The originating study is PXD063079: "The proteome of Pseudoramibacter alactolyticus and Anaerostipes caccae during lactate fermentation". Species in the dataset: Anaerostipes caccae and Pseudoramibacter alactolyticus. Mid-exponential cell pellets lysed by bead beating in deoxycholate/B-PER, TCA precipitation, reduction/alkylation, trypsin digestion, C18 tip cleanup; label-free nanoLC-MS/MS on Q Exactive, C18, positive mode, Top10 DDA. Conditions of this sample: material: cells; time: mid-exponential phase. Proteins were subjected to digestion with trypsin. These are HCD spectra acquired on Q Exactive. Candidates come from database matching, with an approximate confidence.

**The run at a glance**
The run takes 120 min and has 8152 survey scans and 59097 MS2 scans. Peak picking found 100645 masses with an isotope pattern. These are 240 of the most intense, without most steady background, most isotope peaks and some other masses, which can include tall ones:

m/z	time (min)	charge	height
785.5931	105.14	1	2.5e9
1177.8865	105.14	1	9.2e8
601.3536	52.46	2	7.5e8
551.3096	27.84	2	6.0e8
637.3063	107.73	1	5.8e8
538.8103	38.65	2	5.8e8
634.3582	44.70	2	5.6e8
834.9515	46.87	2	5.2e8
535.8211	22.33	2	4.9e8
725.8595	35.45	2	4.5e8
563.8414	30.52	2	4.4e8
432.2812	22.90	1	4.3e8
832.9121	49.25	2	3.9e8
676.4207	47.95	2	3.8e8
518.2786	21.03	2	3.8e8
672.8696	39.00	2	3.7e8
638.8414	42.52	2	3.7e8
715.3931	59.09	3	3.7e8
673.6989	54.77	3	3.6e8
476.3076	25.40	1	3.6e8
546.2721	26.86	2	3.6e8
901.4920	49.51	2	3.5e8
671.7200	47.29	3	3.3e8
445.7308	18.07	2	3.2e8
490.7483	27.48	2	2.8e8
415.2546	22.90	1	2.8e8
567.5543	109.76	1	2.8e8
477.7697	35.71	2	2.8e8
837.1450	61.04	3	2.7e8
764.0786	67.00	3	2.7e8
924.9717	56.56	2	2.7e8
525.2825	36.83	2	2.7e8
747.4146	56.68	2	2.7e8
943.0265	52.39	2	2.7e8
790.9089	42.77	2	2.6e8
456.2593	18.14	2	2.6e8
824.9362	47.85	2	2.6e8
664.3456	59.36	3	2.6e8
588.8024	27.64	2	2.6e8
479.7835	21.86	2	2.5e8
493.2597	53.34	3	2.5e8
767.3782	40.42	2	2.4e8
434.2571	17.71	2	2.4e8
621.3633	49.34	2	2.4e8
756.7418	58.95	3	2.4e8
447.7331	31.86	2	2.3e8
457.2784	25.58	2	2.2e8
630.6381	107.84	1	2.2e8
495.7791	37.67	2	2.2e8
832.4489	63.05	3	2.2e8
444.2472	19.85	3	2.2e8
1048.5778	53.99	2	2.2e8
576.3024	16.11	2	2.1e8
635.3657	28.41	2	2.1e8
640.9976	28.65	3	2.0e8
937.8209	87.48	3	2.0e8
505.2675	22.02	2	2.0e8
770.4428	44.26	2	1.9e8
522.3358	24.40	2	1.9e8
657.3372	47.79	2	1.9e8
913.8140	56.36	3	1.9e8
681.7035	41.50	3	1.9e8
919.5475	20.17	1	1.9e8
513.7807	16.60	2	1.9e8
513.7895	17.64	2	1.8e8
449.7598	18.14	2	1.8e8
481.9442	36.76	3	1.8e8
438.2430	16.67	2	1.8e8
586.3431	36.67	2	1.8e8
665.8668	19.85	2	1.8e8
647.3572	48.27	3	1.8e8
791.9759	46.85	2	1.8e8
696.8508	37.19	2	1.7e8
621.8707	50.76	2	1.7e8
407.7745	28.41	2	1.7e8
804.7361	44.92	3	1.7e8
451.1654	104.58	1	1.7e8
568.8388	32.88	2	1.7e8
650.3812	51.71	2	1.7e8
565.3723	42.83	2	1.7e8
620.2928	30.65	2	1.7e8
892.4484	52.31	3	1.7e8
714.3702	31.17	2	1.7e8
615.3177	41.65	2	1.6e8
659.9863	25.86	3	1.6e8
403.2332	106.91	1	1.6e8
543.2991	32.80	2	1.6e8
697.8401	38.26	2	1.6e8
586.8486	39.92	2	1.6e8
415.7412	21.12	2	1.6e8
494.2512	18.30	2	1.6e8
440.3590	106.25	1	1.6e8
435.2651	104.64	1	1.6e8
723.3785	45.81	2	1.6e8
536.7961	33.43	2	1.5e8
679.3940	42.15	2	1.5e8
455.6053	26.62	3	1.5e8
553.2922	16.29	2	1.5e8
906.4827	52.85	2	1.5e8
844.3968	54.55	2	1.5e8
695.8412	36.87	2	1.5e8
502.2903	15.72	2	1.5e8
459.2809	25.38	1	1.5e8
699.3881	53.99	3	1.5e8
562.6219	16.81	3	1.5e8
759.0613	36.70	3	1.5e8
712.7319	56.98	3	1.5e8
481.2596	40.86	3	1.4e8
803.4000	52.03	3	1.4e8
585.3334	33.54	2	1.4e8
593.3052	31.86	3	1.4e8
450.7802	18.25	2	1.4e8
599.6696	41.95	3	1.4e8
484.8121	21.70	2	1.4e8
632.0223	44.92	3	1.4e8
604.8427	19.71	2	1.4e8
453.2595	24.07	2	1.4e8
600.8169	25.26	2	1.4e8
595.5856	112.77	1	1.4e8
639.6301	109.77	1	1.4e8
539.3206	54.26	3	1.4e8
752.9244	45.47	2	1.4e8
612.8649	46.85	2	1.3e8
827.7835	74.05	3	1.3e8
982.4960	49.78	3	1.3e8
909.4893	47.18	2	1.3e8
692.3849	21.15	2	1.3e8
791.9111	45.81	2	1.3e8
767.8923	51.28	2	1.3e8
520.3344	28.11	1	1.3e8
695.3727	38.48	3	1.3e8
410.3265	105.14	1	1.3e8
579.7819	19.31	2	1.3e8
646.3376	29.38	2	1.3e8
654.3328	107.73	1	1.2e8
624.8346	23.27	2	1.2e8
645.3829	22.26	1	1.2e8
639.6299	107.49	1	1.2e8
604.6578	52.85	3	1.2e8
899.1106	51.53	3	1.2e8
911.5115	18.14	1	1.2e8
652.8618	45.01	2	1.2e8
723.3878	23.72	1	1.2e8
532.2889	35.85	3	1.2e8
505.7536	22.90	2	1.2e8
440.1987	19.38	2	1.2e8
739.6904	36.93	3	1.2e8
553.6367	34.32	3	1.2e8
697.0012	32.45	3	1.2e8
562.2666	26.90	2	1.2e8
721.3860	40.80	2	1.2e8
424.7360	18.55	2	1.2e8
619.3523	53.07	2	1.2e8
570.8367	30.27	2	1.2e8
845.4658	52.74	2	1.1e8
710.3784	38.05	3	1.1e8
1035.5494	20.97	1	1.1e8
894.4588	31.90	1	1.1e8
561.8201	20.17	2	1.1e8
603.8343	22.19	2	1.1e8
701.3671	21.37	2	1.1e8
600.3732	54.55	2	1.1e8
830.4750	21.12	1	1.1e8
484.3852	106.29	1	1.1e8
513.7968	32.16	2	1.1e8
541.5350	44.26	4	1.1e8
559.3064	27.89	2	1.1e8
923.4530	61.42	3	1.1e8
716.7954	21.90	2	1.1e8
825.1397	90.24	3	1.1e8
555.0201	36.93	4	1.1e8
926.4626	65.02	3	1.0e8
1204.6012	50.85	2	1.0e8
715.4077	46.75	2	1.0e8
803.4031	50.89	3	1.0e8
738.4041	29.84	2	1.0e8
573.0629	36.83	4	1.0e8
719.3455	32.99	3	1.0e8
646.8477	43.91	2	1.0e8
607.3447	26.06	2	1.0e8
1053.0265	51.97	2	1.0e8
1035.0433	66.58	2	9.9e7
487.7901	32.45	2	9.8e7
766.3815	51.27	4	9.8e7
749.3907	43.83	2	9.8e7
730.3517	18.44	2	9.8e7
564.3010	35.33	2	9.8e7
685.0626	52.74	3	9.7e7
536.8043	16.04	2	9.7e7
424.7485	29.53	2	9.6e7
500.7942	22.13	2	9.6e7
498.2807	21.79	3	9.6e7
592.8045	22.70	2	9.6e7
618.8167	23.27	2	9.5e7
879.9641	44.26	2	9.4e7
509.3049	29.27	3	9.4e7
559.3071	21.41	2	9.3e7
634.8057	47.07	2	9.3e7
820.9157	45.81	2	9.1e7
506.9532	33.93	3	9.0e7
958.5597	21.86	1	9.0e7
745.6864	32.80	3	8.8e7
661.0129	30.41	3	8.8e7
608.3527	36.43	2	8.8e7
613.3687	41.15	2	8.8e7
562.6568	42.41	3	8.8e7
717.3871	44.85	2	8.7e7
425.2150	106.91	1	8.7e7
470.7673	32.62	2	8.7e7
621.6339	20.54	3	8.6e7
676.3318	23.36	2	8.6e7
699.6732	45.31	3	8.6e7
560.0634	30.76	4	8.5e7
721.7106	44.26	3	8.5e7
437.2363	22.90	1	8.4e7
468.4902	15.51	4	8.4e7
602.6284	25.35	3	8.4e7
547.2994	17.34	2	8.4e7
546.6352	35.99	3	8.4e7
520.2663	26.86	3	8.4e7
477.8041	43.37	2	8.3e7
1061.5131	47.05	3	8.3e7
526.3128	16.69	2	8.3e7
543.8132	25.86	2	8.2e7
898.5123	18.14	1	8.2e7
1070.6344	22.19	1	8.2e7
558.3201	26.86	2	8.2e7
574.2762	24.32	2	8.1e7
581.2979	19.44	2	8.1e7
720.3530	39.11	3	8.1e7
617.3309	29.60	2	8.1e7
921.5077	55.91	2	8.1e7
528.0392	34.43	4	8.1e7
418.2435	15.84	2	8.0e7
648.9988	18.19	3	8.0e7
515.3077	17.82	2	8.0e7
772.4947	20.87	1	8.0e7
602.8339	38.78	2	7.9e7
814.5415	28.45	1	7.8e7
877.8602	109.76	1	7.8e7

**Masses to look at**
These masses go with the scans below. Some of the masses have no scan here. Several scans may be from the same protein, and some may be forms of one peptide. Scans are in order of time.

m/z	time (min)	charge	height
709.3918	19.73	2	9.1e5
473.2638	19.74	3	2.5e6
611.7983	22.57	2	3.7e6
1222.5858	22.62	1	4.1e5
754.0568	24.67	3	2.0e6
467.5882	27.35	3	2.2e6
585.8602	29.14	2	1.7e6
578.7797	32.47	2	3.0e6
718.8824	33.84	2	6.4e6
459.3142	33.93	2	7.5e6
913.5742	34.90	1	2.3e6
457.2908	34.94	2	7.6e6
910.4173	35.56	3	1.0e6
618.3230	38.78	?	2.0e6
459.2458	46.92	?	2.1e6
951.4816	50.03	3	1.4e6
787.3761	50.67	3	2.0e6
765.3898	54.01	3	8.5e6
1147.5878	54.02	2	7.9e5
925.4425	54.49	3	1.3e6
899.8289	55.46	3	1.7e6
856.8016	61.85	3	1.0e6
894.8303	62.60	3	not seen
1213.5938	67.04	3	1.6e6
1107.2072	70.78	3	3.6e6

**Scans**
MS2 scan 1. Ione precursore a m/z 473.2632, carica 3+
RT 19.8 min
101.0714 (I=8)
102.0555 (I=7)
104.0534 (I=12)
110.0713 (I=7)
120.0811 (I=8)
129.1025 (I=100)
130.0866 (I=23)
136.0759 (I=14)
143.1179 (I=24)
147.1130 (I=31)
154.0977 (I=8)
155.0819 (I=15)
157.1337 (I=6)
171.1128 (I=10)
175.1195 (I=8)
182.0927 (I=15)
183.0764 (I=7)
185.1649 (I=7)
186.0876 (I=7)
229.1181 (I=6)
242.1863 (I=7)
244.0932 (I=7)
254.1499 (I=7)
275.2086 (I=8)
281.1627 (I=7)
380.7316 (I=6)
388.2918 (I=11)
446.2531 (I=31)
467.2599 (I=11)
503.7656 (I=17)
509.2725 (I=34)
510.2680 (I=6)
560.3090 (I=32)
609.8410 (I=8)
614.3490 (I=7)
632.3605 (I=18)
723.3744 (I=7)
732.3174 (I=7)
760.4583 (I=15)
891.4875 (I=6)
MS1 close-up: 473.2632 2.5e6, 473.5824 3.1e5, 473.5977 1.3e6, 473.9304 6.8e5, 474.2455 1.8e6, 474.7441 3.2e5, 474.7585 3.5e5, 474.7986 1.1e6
Peak identities: 147.1130 is y1, 275.2086 is y2, 388.2918 is y3, 632.3605 is y5, 760.4583 is y6, 380.7316 is y6^2, 891.4875 is y7, 446.2531 is y7^2, 503.7656 is y8^2, 560.3090 is y9^2, 609.8410 is y10^2, 129.1025 is y1-H2O, 130.0866 is y1-NH3, 614.3490 is y5-H2O, 182.0927 is b2-H2O, 183.0764 is b2-NH3, 281.1627 is b3-H2O, 509.2725 is b5-H2O, 101.0714 is a1, 467.2599 is parent-H2O^3, 143.1179 is int. AV-CO, 171.1128 is int. AV, 229.1181 is int. LD, 242.1863 is int. LK, 102.0555 is immonium E, 104.0534 is immonium M
First choice: QAVLDMKEDLKK [0.99]
Protein: Orotidine 5'-phosphate decarboxylase (pyrF, B0MGR1, Anaerostipes caccae)

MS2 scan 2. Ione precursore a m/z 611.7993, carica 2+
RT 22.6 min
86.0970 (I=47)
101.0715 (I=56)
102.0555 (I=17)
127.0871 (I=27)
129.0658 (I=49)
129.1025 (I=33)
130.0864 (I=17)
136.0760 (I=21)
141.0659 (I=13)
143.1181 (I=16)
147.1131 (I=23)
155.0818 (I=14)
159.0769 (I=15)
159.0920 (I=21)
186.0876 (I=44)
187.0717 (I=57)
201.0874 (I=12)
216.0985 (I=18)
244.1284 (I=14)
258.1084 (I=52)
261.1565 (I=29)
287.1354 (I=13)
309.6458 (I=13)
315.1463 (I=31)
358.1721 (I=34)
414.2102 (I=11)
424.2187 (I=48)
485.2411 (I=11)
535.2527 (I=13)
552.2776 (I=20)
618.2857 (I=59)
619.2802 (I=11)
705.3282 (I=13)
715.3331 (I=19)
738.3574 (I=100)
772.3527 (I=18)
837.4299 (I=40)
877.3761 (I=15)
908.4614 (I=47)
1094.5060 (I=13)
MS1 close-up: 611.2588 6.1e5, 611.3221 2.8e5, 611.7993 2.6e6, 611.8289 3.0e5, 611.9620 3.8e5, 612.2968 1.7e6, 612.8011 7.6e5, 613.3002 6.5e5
Peak identities: 147.1131 is y1, 261.1565 is y2, 424.2187 is y3, 552.2776 is y4, 738.3574 is y5, 837.4299 is y6, 908.4614 is y7, 129.0658 is b2, 186.0876 is b3, 485.2411 is b6, 129.1025 is y1-H2O, 130.0864 is y1-NH3, 244.1284 is y2-NH3, 535.2527 is y4-NH3, 101.0715 is a2, 159.0769 is int. GE-CO, 187.0717 is int. GE, 201.0874 is int. EA, 258.1084 is int. AGE, 315.1463 is int. WQ, 102.0555 is immonium E, 136.0760 is immonium Y, 159.0920 is immonium W
First choice: GAGEAVWQYNK [0.99]
Protein: Orotidine 5'-phosphate decarboxylase (pyrF, B0MGR1, Anaerostipes caccae)

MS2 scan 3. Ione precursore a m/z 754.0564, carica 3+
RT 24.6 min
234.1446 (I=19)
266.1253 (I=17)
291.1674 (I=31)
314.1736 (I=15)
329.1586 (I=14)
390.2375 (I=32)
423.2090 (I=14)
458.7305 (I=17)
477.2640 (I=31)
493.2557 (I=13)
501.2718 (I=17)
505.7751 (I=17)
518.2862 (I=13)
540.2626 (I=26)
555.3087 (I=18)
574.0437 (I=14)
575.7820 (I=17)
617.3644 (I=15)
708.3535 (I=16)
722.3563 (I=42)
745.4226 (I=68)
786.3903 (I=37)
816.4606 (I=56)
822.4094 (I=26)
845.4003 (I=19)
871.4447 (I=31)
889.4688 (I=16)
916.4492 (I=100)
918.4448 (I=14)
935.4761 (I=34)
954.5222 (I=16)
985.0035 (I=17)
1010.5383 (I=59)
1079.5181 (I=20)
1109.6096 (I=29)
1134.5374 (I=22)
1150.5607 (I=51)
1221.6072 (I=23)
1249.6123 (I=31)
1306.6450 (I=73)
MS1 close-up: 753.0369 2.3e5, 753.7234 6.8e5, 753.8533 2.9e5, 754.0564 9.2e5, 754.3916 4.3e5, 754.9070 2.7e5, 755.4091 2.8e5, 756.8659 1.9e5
Peak identities: 234.1446 is y2, 291.1674 is y3, 390.2375 is y4, 617.3644 is y6, 745.4226 is y8, 816.4606 is y9, 477.2640 is y10^2, 1010.5383 is y11, 505.7751 is y11^2, 1109.6096 is y12, 555.3087 is y12^2, 329.1586 is b3, 423.2090 is b9^2, 916.4492 is b10, 458.7305 is b10^2, 1079.5181 is b11, 540.2626 is b11^2, 1150.5607 is b12, 575.7820 is b12^2, 1249.6123 is b13, 1306.6450 is b14, 722.3563 is b15^2, 786.3903 is b17^2, 871.4447 is b19^2, 935.4761 is b20^2, 985.0035 is b21^2, 501.2718 is y5-NH3, 266.1253 is int. GHA
First choice: RGDIGSTSAAYAVGHAGAVQVGSK via the M+1 peak [0.99]
Protein: Orotidine 5'-phosphate decarboxylase (pyrF, B0MGR1, Anaerostipes caccae)

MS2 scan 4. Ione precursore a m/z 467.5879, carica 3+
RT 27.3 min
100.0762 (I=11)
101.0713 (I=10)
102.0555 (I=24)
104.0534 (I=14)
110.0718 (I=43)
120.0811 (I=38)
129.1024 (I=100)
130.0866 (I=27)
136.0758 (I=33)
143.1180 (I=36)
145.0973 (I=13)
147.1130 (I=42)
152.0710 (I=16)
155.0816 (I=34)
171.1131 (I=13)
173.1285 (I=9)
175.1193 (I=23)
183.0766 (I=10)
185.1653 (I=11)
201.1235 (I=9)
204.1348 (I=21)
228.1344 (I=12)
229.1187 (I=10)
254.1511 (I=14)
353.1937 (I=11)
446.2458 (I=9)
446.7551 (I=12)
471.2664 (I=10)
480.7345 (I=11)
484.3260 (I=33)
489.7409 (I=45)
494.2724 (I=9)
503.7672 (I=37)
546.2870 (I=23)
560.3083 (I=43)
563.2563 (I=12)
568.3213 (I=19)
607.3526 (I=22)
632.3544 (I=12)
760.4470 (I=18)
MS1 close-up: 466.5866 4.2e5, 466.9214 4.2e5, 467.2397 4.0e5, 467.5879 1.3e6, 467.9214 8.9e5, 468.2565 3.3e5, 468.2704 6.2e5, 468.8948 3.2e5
Relative to scan 1, this peptide measures about 17.03 Da lighter. Shared peaks include scan 1's y1, y5, y6, y7^2, y8^2 and y9^2.
Peak identities: 147.1130 is y1, 632.3544 is y5, 760.4470 is y6, 446.2458 is y7^2, 503.7672 is y8^2, 560.3083 is y9^2, 183.0766 is b2, 129.1024 is y1-H2O, 130.0866 is y1-NH3, 155.0816 is a2, 254.1511 is a3, 101.0713 is immonium Q, 102.0555 is immonium E, 104.0534 is immonium M
First choice: [Gln->pyro-Glu]-QAVLDMKEDLKK [0.99]
Protein: Orotidine 5'-phosphate decarboxylase (pyrF, B0MGR1, Anaerostipes caccae)

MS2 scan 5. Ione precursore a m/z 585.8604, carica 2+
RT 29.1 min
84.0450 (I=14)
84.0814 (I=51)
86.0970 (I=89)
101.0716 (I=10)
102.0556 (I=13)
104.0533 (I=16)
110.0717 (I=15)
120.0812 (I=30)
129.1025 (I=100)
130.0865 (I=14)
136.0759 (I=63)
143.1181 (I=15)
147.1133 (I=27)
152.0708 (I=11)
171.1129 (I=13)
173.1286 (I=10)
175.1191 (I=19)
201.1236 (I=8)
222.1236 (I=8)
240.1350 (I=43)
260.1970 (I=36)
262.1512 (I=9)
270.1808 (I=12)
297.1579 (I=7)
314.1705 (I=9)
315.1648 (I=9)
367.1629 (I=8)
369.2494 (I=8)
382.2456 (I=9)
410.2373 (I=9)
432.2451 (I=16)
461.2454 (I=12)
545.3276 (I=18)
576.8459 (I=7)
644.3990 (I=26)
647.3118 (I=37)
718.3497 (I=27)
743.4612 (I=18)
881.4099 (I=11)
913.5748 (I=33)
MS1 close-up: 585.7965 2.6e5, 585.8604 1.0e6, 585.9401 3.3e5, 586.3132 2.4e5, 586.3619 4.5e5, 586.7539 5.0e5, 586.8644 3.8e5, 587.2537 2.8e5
Peak identities: 147.1133 is y1, 260.1970 is y2, 432.2451 is y4, 545.3276 is y5, 644.3990 is y6, 743.4612 is y7, 913.5748 is y9, 315.1648 is b3, 129.1025 is y1-H2O, 130.0865 is y1-NH3, 240.1350 is b2-H2O, 297.1579 is b3-H2O, 410.2373 is b4-H2O, 102.0556 is a1, 576.8459 is parent-H2O^2, 143.1181 is int. GL-CO, 171.1129 is int. GL, 270.1808 is int. GLV, 369.2494 is int. GLVV, 84.0450 is immonium E-H2O, 84.0814 is immonium K-NH3, 86.0970 is immonium L/I
First choice: EKGLVVIGDIK [0.99]
Protein: Orotidine 5'-phosphate decarboxylase (pyrF, B0MGR1, Anaerostipes caccae)

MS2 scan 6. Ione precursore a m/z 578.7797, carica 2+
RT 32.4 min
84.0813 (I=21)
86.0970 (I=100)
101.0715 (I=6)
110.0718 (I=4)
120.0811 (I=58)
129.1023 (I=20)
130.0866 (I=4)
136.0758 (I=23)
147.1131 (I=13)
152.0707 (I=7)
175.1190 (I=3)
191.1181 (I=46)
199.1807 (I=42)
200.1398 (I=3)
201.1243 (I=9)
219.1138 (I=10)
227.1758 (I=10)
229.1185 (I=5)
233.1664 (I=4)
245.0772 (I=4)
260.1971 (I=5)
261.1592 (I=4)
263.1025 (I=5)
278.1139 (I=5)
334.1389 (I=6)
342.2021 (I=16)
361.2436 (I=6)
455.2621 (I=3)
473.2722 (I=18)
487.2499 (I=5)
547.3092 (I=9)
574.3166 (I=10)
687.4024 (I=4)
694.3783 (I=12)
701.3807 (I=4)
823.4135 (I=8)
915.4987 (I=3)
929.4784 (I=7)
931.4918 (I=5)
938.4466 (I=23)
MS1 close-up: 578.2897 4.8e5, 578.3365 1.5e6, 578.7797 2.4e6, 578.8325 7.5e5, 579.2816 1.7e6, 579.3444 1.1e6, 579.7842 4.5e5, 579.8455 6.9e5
Peak identities: 147.1131 is y1, 260.1971 is y2, 361.2436 is y3, 547.3092 is y5, 694.3783 is y6, 823.4135 is y7, 938.4466 is y8, 219.1138 is b2, 334.1389 is b3, 129.1023 is y1-H2O, 130.0866 is y1-NH3, 191.1181 is a2, 245.0772 is int. DE, 263.1025 is int. FD, 84.0813 is immonium K-NH3, 86.0970 is immonium L/I, 120.0811 is immonium F
First choice: AFDEFGETLK [0.99]
Protein: Orotidine 5'-phosphate decarboxylase (pyrF, B0MGR1, Anaerostipes caccae)

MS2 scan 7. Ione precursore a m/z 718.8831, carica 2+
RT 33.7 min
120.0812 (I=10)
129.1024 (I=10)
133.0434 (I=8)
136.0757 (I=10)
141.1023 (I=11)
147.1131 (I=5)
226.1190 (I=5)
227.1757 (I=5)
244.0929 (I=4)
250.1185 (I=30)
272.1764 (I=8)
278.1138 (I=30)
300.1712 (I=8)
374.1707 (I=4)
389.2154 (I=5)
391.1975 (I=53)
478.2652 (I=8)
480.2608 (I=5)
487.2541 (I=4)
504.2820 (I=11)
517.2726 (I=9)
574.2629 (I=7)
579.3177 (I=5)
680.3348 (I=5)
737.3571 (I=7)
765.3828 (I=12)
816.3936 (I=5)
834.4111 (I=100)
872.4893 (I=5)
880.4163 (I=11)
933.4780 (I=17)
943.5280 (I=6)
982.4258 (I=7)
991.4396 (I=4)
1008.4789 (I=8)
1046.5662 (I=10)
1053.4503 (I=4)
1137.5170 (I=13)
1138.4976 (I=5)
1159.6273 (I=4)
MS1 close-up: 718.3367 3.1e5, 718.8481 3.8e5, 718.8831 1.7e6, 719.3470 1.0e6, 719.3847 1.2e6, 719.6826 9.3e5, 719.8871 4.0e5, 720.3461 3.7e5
Peak identities: 147.1131 is y1, 389.2154 is y4, 517.2726 is y6, 680.3348 is y7, 737.3571 is y8, 834.4111 is y9, 933.4780 is y10, 1046.5662 is y11, 278.1138 is b2, 391.1975 is b3, 504.2820 is b4, 129.1024 is y1-H2O, 374.1707 is b3-NH3, 487.2541 is b4-NH3, 250.1185 is a2, 227.1757 is int. IL, 574.2629 is int. PGYGAQ, 136.0757 is immonium Y
First choice: NYILVPGYGAQGGK [0.99]
Protein: Orotidine 5'-phosphate decarboxylase (pyrF, B0MGR1, Anaerostipes caccae)
Likely co-fragmented peptide: KPLLEFSGAC[Carbamidomethyl]AGC[Carbamidomethyl]GETPYAK (3+), giving 478.2652 is y4, 579.3177 is y5, 765.3828 is y7, 872.4893 is b8, 943.5280 is b9, 982.4258 is y9

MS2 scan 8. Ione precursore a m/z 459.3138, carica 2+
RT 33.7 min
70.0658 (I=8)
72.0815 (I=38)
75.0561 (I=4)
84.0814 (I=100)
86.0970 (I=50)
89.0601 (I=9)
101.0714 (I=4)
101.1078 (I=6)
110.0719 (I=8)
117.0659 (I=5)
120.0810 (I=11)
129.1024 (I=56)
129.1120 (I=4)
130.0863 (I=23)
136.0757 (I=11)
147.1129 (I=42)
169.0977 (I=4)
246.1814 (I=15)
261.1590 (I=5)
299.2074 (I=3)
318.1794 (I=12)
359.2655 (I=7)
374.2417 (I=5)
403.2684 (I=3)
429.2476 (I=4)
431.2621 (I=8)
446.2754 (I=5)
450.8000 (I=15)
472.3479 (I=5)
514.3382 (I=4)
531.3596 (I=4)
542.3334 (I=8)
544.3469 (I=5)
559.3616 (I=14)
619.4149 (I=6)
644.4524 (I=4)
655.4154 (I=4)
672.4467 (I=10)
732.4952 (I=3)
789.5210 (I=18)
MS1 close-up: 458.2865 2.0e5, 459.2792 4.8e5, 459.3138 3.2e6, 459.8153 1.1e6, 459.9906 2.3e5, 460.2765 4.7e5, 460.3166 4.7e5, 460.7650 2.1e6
Peak identities: 147.1129 is y1, 246.1814 is y2, 359.2655 is y3, 472.3479 is y4, 619.4149 is y5, 732.4952 is y6, 789.5210 is y7, 299.2074 is b3, 446.2754 is b4, 559.3616 is b5, 672.4467 is b6, 129.1024 is y1-H2O, 130.0863 is y1-NH3, 169.0977 is b2-NH3, 429.2476 is b4-NH3, 542.3334 is b5-NH3, 655.4154 is b6-NH3, 101.1078 is a1, 644.4524 is a6, 450.8000 is parent-NH3^2, 261.1590 is int. LF, 318.1794 is int. GLF, 374.2417 is int. LFI, 431.2621 is int. GLFI, 72.0815 is immonium V, 84.0814 is immonium K-NH3, 86.0970 is immonium L/I, 120.0810 is immonium F
First choice: KGLFILVK [0.99]
Protein: Orotidine 5'-phosphate decarboxylase (pyrF, B0MGR1, Anaerostipes caccae)

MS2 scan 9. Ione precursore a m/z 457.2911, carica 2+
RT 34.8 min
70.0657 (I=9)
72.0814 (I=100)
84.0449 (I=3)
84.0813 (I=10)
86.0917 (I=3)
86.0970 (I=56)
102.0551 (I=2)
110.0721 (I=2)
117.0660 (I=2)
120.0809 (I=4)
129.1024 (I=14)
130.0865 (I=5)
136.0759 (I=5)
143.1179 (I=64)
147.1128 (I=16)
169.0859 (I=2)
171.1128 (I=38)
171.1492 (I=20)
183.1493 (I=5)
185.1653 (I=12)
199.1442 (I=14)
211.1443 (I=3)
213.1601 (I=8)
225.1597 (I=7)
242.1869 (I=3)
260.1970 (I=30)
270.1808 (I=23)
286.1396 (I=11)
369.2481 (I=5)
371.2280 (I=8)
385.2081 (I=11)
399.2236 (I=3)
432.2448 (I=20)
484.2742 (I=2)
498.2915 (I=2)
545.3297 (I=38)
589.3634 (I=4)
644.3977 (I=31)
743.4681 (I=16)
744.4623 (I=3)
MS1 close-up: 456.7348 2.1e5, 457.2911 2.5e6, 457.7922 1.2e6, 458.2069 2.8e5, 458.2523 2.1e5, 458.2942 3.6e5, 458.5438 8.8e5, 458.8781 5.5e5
Compared with scan 5, the neutral mass is about 257.14 Da lighter. Shared peaks include that scan's y1, y2, y4, y5, y6 and y7.
Peak identities: 147.1128 is y1, 260.1970 is y2, 432.2448 is y4, 545.3297 is y5, 644.3977 is y6, 743.4681 is y7, 171.1128 is b2, 270.1808 is b3, 369.2481 is b4, 129.1024 is y1-H2O, 130.0865 is y1-NH3, 143.1179 is a2, 242.1869 is a3, 171.1492 is int. VV-CO, 185.1653 is int. LV-CO, 199.1442 is int. VV, 213.1601 is int. LV, 286.1396 is int. IGD, 385.2081 is int. VIGD, 399.2236 is int. IGDI, 72.0814 is immonium V, 84.0813 is immonium K-NH3, 86.0970 is immonium L/I
First choice: GLVVIGDIK [0.99]
Protein: Orotidine 5'-phosphate decarboxylase (pyrF, B0MGR1, Anaerostipes caccae)

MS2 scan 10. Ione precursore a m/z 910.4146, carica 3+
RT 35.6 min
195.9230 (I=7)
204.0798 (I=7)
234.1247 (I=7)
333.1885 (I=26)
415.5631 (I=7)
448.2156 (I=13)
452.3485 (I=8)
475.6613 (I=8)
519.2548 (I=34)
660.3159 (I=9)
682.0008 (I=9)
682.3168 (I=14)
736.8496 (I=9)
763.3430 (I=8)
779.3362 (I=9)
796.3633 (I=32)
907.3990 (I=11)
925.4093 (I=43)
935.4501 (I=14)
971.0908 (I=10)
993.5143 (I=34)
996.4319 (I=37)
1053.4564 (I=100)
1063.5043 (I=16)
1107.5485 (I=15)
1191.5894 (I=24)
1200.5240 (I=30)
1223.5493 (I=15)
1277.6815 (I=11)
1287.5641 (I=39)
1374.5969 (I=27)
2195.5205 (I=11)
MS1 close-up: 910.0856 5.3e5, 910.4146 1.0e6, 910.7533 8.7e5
Peak identities: 333.1885 is y3, 448.2156 is y4, 519.2548 is y5, 682.3168 is y6, 796.3633 is y7, 925.4093 is y8, 996.4319 is y9, 1053.4564 is y10, 1200.5240 is y11, 1287.5641 is y12, 1374.5969 is y13, 1063.5043 is b9, 1191.5894 is b10, 779.3362 is y7-NH3, 907.3990 is y8-H2O, 660.3159 is b6-H2O
First choice: GIIC[Carbamidomethyl]AYKQEQYSSFGAENYADASR via the M+1 peak [0.98]
Protein: Orotidine 5'-phosphate decarboxylase (pyrF, B0MGR1, Anaerostipes caccae)

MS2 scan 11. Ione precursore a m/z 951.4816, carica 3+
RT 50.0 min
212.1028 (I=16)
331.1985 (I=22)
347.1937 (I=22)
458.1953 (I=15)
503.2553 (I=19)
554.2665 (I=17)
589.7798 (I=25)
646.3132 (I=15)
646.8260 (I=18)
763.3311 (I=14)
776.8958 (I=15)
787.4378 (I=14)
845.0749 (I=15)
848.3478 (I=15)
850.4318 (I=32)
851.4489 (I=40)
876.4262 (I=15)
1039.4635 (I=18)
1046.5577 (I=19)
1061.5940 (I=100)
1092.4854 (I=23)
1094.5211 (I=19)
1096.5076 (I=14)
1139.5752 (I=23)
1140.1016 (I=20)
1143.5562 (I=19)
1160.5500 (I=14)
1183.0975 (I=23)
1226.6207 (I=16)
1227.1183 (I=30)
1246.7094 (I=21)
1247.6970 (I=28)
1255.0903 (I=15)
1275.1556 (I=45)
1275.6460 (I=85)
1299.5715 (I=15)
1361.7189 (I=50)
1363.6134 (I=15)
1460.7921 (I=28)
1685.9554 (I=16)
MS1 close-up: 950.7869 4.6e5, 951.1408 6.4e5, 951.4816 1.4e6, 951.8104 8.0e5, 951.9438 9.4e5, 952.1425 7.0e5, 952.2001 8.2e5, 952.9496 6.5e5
Peak identities: 347.1937 is y3, 851.4489 is y7, 1061.5940 is y9, 1246.7094 is y11, 1361.7189 is y12, 1460.7921 is y13, 787.4378 is y14^2, 1046.5577 is y18^2, 1139.5752 is y20^2, 1183.0975 is y21^2, 1226.6207 is y22^2, 1275.1556 is y23^2, 850.4318 is y23^3, 212.1028 is int. NP, 1227.1183 is y22^2 iso1
First choice: TSNPSSGEFQDQLVDGKPLYELVAEK via the M+1 peak [0.85]
Protein: Orotidine 5'-phosphate decarboxylase (pyrF, B0MGR1, Anaerostipes caccae)

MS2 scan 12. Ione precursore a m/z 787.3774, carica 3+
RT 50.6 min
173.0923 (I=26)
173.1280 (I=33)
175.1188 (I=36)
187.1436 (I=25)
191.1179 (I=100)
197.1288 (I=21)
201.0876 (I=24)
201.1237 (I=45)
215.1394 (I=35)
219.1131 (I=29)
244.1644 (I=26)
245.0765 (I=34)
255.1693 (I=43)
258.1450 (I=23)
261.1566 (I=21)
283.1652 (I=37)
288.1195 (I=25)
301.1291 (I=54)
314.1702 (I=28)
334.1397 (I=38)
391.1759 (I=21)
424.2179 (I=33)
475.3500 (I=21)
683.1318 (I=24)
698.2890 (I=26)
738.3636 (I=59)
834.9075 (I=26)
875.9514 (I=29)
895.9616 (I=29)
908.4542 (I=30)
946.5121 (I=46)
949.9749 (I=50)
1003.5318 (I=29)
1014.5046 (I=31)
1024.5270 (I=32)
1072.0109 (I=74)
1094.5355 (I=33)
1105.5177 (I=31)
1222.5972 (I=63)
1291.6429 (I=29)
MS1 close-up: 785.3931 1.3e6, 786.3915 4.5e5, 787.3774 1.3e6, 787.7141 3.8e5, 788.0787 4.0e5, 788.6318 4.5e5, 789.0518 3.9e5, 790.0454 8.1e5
Against scan 2, the neutral mass is about 1137.53 Da heavier. Shared peaks include scan 2's y2, y3, y5 and y7.
Peak identities: 261.1566 is y2, 424.2179 is y3, 738.3636 is y5, 908.4542 is y7, 1094.5355 is y9, 1222.5972 is y11, 875.9514 is y16^2, 219.1131 is b2, 334.1397 is b3, 191.1179 is a2, 288.1195 is int. GET
First choice: AFDEFGETLKGAGEAVWQYNK [0.90]
Protein: Orotidine 5'-phosphate decarboxylase (pyrF, B0MGR1, Anaerostipes caccae)

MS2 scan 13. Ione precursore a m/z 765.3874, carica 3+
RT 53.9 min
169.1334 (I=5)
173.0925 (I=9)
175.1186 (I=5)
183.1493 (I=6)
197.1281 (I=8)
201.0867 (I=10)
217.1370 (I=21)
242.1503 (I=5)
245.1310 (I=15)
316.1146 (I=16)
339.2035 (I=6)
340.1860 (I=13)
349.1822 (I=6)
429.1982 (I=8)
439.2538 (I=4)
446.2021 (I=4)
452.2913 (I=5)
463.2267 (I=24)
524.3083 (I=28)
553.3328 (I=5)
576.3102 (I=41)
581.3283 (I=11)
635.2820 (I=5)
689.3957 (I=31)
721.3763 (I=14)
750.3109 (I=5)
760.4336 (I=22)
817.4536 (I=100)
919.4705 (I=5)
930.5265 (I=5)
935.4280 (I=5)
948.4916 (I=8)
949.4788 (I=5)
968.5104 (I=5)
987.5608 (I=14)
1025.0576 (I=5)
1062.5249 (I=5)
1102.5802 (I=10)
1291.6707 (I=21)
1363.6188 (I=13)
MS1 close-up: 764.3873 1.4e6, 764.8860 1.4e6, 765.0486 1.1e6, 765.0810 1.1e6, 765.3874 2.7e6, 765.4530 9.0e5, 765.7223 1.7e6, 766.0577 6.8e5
Peak identities: 175.1186 is y1, 349.1822 is y3, 463.2267 is y4, 576.3102 is y5, 689.3957 is y6, 760.4336 is y7, 817.4536 is y8, 987.5608 is y10, 1102.5802 is y11, 201.0867 is b2, 316.1146 is b3, 429.1982 is b4, 948.4916 is b8, 1062.5249 is b9, 1363.6188 is b12, 446.2021 is y4-NH3, 173.0925 is a2, 242.1503 is int. LGA, 245.1310 is int. PF, 635.2820 is int. PFFNE, 750.3109 is int. PFFNED
First choice: AEDLKPFFNEDGLGAIINSSR via the M+1 peak [0.99]
Protein: Orotidine 5'-phosphate decarboxylase (pyrF, B0MGR1, Anaerostipes caccae)

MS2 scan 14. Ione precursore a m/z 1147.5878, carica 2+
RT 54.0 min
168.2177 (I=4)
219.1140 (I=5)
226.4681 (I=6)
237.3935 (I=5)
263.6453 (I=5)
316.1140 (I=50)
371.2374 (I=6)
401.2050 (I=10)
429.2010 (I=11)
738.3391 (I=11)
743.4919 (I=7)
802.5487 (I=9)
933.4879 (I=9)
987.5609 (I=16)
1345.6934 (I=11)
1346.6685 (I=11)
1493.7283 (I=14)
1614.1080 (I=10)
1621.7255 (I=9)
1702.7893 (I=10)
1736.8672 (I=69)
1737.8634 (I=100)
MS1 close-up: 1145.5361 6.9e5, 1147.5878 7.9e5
Peak identities: 987.5609 is y10, 1346.6685 is y13, 1493.7283 is y14, 1737.8634 is y16, 933.4879 is y17^2, 316.1140 is b3, 429.2010 is b4, 401.2050 is a4
First choice: AEDLKPFFN[Deamidated]EDGLGAIINSSR [0.50]; AEDLKPFFNEDGLGAIINSSR via the M+1 peak [0.35]
Deamidation and a 13C precursor both add about 1 Da.
Protein: Orotidine 5'-phosphate decarboxylase (pyrF, B0MGR1, Anaerostipes caccae)

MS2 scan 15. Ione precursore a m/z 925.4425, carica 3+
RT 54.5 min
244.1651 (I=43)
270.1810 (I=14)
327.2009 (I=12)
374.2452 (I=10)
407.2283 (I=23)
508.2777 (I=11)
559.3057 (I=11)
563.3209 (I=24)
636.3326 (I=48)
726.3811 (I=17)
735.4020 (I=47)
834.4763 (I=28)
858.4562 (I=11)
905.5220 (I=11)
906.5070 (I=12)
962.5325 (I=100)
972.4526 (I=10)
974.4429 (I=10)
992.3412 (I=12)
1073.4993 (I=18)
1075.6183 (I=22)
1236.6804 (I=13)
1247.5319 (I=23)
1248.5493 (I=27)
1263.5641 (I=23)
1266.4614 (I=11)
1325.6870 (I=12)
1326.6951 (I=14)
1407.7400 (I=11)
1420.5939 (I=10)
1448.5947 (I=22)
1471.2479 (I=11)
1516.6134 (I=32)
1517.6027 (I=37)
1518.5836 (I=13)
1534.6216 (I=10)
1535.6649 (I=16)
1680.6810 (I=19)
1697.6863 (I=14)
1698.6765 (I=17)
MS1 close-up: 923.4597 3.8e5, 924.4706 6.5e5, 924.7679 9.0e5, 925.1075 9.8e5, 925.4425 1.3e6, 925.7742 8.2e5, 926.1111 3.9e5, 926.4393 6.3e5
Peak identities: 244.1651 is y2, 407.2283 is y3, 508.2777 is y4, 636.3326 is y6, 735.4020 is y7, 834.4763 is y8, 905.5220 is y9, 962.5325 is y10, 1075.6183 is y11, 1325.6870 is y13, 270.1810 is b3, 1534.6216 is b14, 1697.6863 is b15, 1516.6134 is b14-H2O, 327.2009 is int. GAVV, 1326.6951 is y13 iso1, 1698.6765 is b15 iso1
First choice: VAVWGESHMGDDYSYIGAVVGATYPK via the M+2 peak [0.90]
Protein: Orotidine 5'-phosphate decarboxylase (pyrF, B0MGR1, Anaerostipes caccae)

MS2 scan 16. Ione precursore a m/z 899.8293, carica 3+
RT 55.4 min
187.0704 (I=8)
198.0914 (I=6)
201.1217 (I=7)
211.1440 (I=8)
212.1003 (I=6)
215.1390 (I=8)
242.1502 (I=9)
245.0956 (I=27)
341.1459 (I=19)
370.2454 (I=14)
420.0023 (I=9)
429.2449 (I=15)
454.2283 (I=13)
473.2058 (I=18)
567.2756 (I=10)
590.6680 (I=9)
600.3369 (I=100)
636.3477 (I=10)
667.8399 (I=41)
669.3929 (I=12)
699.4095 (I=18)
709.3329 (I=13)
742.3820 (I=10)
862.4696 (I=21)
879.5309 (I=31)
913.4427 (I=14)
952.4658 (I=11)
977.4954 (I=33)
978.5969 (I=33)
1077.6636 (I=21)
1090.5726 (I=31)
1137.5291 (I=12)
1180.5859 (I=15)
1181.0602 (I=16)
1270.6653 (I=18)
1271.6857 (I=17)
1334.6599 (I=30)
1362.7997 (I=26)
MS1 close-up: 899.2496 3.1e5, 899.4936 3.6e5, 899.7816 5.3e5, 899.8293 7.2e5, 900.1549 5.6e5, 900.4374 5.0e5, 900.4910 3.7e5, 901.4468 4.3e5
Peak identities: 600.3369 is y5, 699.4095 is y6, 862.4696 is y7, 977.4954 is y8, 1090.5726 is y9, 1334.6599 is y11, 667.8399 is y11^2, 370.2454 is b3, 669.3929 is b6, 879.5309 is b8, 978.5969 is b9, 1077.6636 is b10, 1362.7997 is b13, 1270.6653 is y11-CH4SO, 187.0704 is int. DA, 211.1440 is int. PI, 242.1502 is int. QL, 245.0956 is int. PM[Oxidation], 341.1459 is int. PDQ, 454.2283 is int. PDQI, 473.2058 is int. LDPM[Oxidation]
First choice: IKQLDAPIVVGLDPM[Oxidation]LDYVPDQIK via the M+1 peak [0.75]; IKQLDAPIVVGLDP[Oxidation]MLDYVPDQIK via the M+1 peak [0.15]
These differ only in where the modification sits.
Protein: Orotidine 5'-phosphate decarboxylase (pyrF, B0MGR1, Anaerostipes caccae)

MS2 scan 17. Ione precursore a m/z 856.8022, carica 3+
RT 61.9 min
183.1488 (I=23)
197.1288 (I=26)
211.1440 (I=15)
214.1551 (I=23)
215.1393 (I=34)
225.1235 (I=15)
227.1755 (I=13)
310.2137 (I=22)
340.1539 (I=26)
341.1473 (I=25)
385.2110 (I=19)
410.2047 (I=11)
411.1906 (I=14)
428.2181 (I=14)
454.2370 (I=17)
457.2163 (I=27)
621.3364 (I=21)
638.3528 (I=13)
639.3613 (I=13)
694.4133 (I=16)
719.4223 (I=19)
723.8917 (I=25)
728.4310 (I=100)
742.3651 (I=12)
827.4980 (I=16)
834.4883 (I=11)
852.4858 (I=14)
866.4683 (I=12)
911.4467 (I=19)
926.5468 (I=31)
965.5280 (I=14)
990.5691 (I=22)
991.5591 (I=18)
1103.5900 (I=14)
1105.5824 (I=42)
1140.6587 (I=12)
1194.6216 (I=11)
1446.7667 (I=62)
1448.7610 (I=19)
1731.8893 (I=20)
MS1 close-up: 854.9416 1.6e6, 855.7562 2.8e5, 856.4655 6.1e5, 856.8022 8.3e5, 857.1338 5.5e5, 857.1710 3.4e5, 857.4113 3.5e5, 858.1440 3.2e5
Peak identities: 728.4310 is y6, 827.4980 is y7, 990.5691 is y8, 1105.5824 is y9, 1446.7667 is y12, 723.8917 is y12^2, 1731.8893 is y15, 866.4683 is y15^2, 965.5280 is y17^2, 428.2181 is b4, 638.3528 is b6, 225.1235 is b2-NH3, 340.1539 is b3-NH3, 410.2047 is b4-H2O, 411.1906 is b4-NH3, 621.3364 is b6-NH3, 719.4223 is b7-H2O, 1103.5900 is b11-H2O, 214.1551 is a2, 183.1488 is int. PI-CO, 197.1288 is int. VP, 211.1440 is int. PI, 310.2137 is int. PIV, 341.1473 is int. PDQ, 385.2110 is int. VGLD, 457.2163 is int. LDPM, 639.3613 is b6 iso1
First choice: QLDAPIVVGLDPMLDYVPDQIKK via the M+1 peak [0.90]
Protein: Orotidine 5'-phosphate decarboxylase (pyrF, B0MGR1, Anaerostipes caccae)

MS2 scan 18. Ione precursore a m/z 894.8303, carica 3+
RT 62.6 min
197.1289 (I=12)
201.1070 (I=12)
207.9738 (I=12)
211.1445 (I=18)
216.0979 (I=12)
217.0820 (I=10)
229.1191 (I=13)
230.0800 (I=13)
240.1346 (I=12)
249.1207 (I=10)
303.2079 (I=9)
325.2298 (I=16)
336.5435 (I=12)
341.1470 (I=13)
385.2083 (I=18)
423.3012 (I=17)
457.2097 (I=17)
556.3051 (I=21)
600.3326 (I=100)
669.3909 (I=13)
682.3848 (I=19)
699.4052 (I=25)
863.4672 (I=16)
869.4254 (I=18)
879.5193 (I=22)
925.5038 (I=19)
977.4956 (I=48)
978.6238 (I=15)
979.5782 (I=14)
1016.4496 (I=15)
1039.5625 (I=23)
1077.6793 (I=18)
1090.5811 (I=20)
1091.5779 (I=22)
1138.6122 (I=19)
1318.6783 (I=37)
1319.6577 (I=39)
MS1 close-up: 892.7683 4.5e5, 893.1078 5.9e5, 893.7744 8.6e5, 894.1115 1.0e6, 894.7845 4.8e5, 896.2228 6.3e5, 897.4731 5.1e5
Peak identities: 600.3326 is y5, 699.4052 is y6, 977.4956 is y8, 1090.5811 is y9, 1318.6783 is y11, 669.3909 is b6, 879.5193 is b8, 1077.6793 is b10, 682.3848 is y6-NH3, 1138.6122 is b21-NH3^2, 197.1289 is int. VP, 211.1445 is int. PI, 229.1191 is int. LD, 341.1470 is int. PDQ, 385.2083 is int. VGLD, 457.2097 is int. LDPM, 1091.5779 is y9 iso1
First choice: IKQLDAPIVVGLDPMLDYVPDQIK via the M+2 peak [0.90]
Protein: Orotidine 5'-phosphate decarboxylase (pyrF, B0MGR1, Anaerostipes caccae)

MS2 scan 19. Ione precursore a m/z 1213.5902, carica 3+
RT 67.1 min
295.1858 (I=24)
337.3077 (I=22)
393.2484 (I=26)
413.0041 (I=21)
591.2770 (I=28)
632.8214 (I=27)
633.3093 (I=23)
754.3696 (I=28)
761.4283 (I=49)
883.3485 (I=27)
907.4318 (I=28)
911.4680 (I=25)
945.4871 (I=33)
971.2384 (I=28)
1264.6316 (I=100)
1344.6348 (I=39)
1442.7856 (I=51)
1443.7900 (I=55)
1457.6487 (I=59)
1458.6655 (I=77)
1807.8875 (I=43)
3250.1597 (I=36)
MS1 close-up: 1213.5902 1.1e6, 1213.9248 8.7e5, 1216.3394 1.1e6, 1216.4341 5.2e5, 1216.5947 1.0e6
Peak identities: 907.4318 is y7, 1264.6316 is y10, 632.8214 is y10^2, 1458.6655 is b12
First choice: YRGFDEDFLTVN[Deamidated]PYLGSDGILPFIDVC[Carbamidomethyl]KEEK via the M+1 peak [0.60]
Protein: Orotidine 5'-phosphate decarboxylase (pyrF, B0MGR1, Anaerostipes caccae), if the peptide is right

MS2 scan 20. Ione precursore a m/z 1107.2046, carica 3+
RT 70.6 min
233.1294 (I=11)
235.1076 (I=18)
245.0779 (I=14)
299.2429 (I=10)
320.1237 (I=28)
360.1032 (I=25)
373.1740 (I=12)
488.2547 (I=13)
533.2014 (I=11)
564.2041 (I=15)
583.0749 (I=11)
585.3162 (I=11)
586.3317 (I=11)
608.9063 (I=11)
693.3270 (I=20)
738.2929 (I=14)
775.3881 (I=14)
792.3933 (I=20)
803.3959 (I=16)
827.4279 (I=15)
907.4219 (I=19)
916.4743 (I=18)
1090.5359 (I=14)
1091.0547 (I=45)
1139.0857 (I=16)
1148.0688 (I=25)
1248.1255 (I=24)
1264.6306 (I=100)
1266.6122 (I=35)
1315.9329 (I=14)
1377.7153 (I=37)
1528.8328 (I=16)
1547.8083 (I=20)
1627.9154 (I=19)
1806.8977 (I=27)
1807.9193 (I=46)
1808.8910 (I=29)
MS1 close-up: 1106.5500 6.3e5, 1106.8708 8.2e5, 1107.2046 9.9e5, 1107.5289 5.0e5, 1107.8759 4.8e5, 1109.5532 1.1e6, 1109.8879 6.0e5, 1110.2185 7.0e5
Peak identities: 693.3270 is y5, 792.3933 is y6, 907.4219 is y7, 1264.6306 is y10, 1377.7153 is y11, 1547.8083 is y13, 1806.8977 is y16, 1148.0688 is y20^2, 1248.1255 is y22^2, 320.1237 is b3, 245.0779 is int. DE, 360.1032 is int. DED, 373.1740 is int. LGSD
First choice: GFDEDFLTVN[Deamidated]PYLGSDGILPFIDVC[Carbamidomethyl]KEEK via the M+1 peak [0.90]
Protein: Orotidine 5'-phosphate decarboxylase (pyrF, B0MGR1, Anaerostipes caccae)

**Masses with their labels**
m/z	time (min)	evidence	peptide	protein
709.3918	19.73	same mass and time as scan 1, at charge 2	QAVLDMKEDLKK	pyrF
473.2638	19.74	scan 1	QAVLDMKEDLKK	pyrF
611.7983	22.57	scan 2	GAGEAVWQYNK	pyrF
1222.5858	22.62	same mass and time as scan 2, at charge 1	GAGEAVWQYNK	pyrF
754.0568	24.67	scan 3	RGDIGSTSAAYAVGHAGAVQVGSK via the M+1 peak	pyrF
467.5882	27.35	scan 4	[Gln->pyro-Glu]-QAVLDMKEDLKK	pyrF
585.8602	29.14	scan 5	EKGLVVIGDIK	pyrF
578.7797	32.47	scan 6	AFDEFGETLK	pyrF
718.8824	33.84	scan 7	NYILVPGYGAQGGK	pyrF
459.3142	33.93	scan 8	KGLFILVK	pyrF
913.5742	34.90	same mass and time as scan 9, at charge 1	GLVVIGDIK	pyrF
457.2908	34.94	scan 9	GLVVIGDIK	pyrF
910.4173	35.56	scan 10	GIIC[Carbamidomethyl]AYKQEQYSSFGAENYADASR via the M+1 peak	pyrF
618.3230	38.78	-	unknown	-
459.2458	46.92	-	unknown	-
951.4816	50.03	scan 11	TSNPSSGEFQDQLVDGKPLYELVAEK via the M+1 peak	pyrF
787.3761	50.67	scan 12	AFDEFGETLKGAGEAVWQYNK	pyrF
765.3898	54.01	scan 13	AEDLKPFFNEDGLGAIINSSR via the M+1 peak	pyrF
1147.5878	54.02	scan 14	AEDLKPFFN[Deamidated]EDGLGAIINSSR (uncertain)	pyrF
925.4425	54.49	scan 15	VAVWGESHMGDDYSYIGAVVGATYPK via the M+2 peak	pyrF
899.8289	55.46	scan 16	IKQLDAPIVVGLDPM[Oxidation]LDYVPDQIK via the M+1 peak (site uncertain)	pyrF
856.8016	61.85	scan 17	QLDAPIVVGLDPMLDYVPDQIKK via the M+1 peak	pyrF
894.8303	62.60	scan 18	IKQLDAPIVVGLDPMLDYVPDQIK via the M+2 peak	pyrF
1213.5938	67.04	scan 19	YRGFDEDFLTVN[Deamidated]PYLGSDGILPFIDVC[Carbamidomethyl]KEEK via the M+1 peak (uncertain)	pyrF, if the peptide is right
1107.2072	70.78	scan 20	GFDEDFLTVN[Deamidated]PYLGSDGILPFIDVC[Carbamidomethyl]KEEK via the M+1 peak	pyrF

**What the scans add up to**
- Scans 1, 2, 3, 4, 5, 6, 7, 8, 9, 10, 11, 12, 13, 14, 15, 16, 17, 18 and 20: 16 peptides of Orotidine 5'-phosphate decarboxylase (pyrF, B0MGR1, Anaerostipes caccae). These scans cover residues 9-33, 35-55, 95-129, 133-221 and 233-303 of its 307 residues. Scan 19 may belong here too.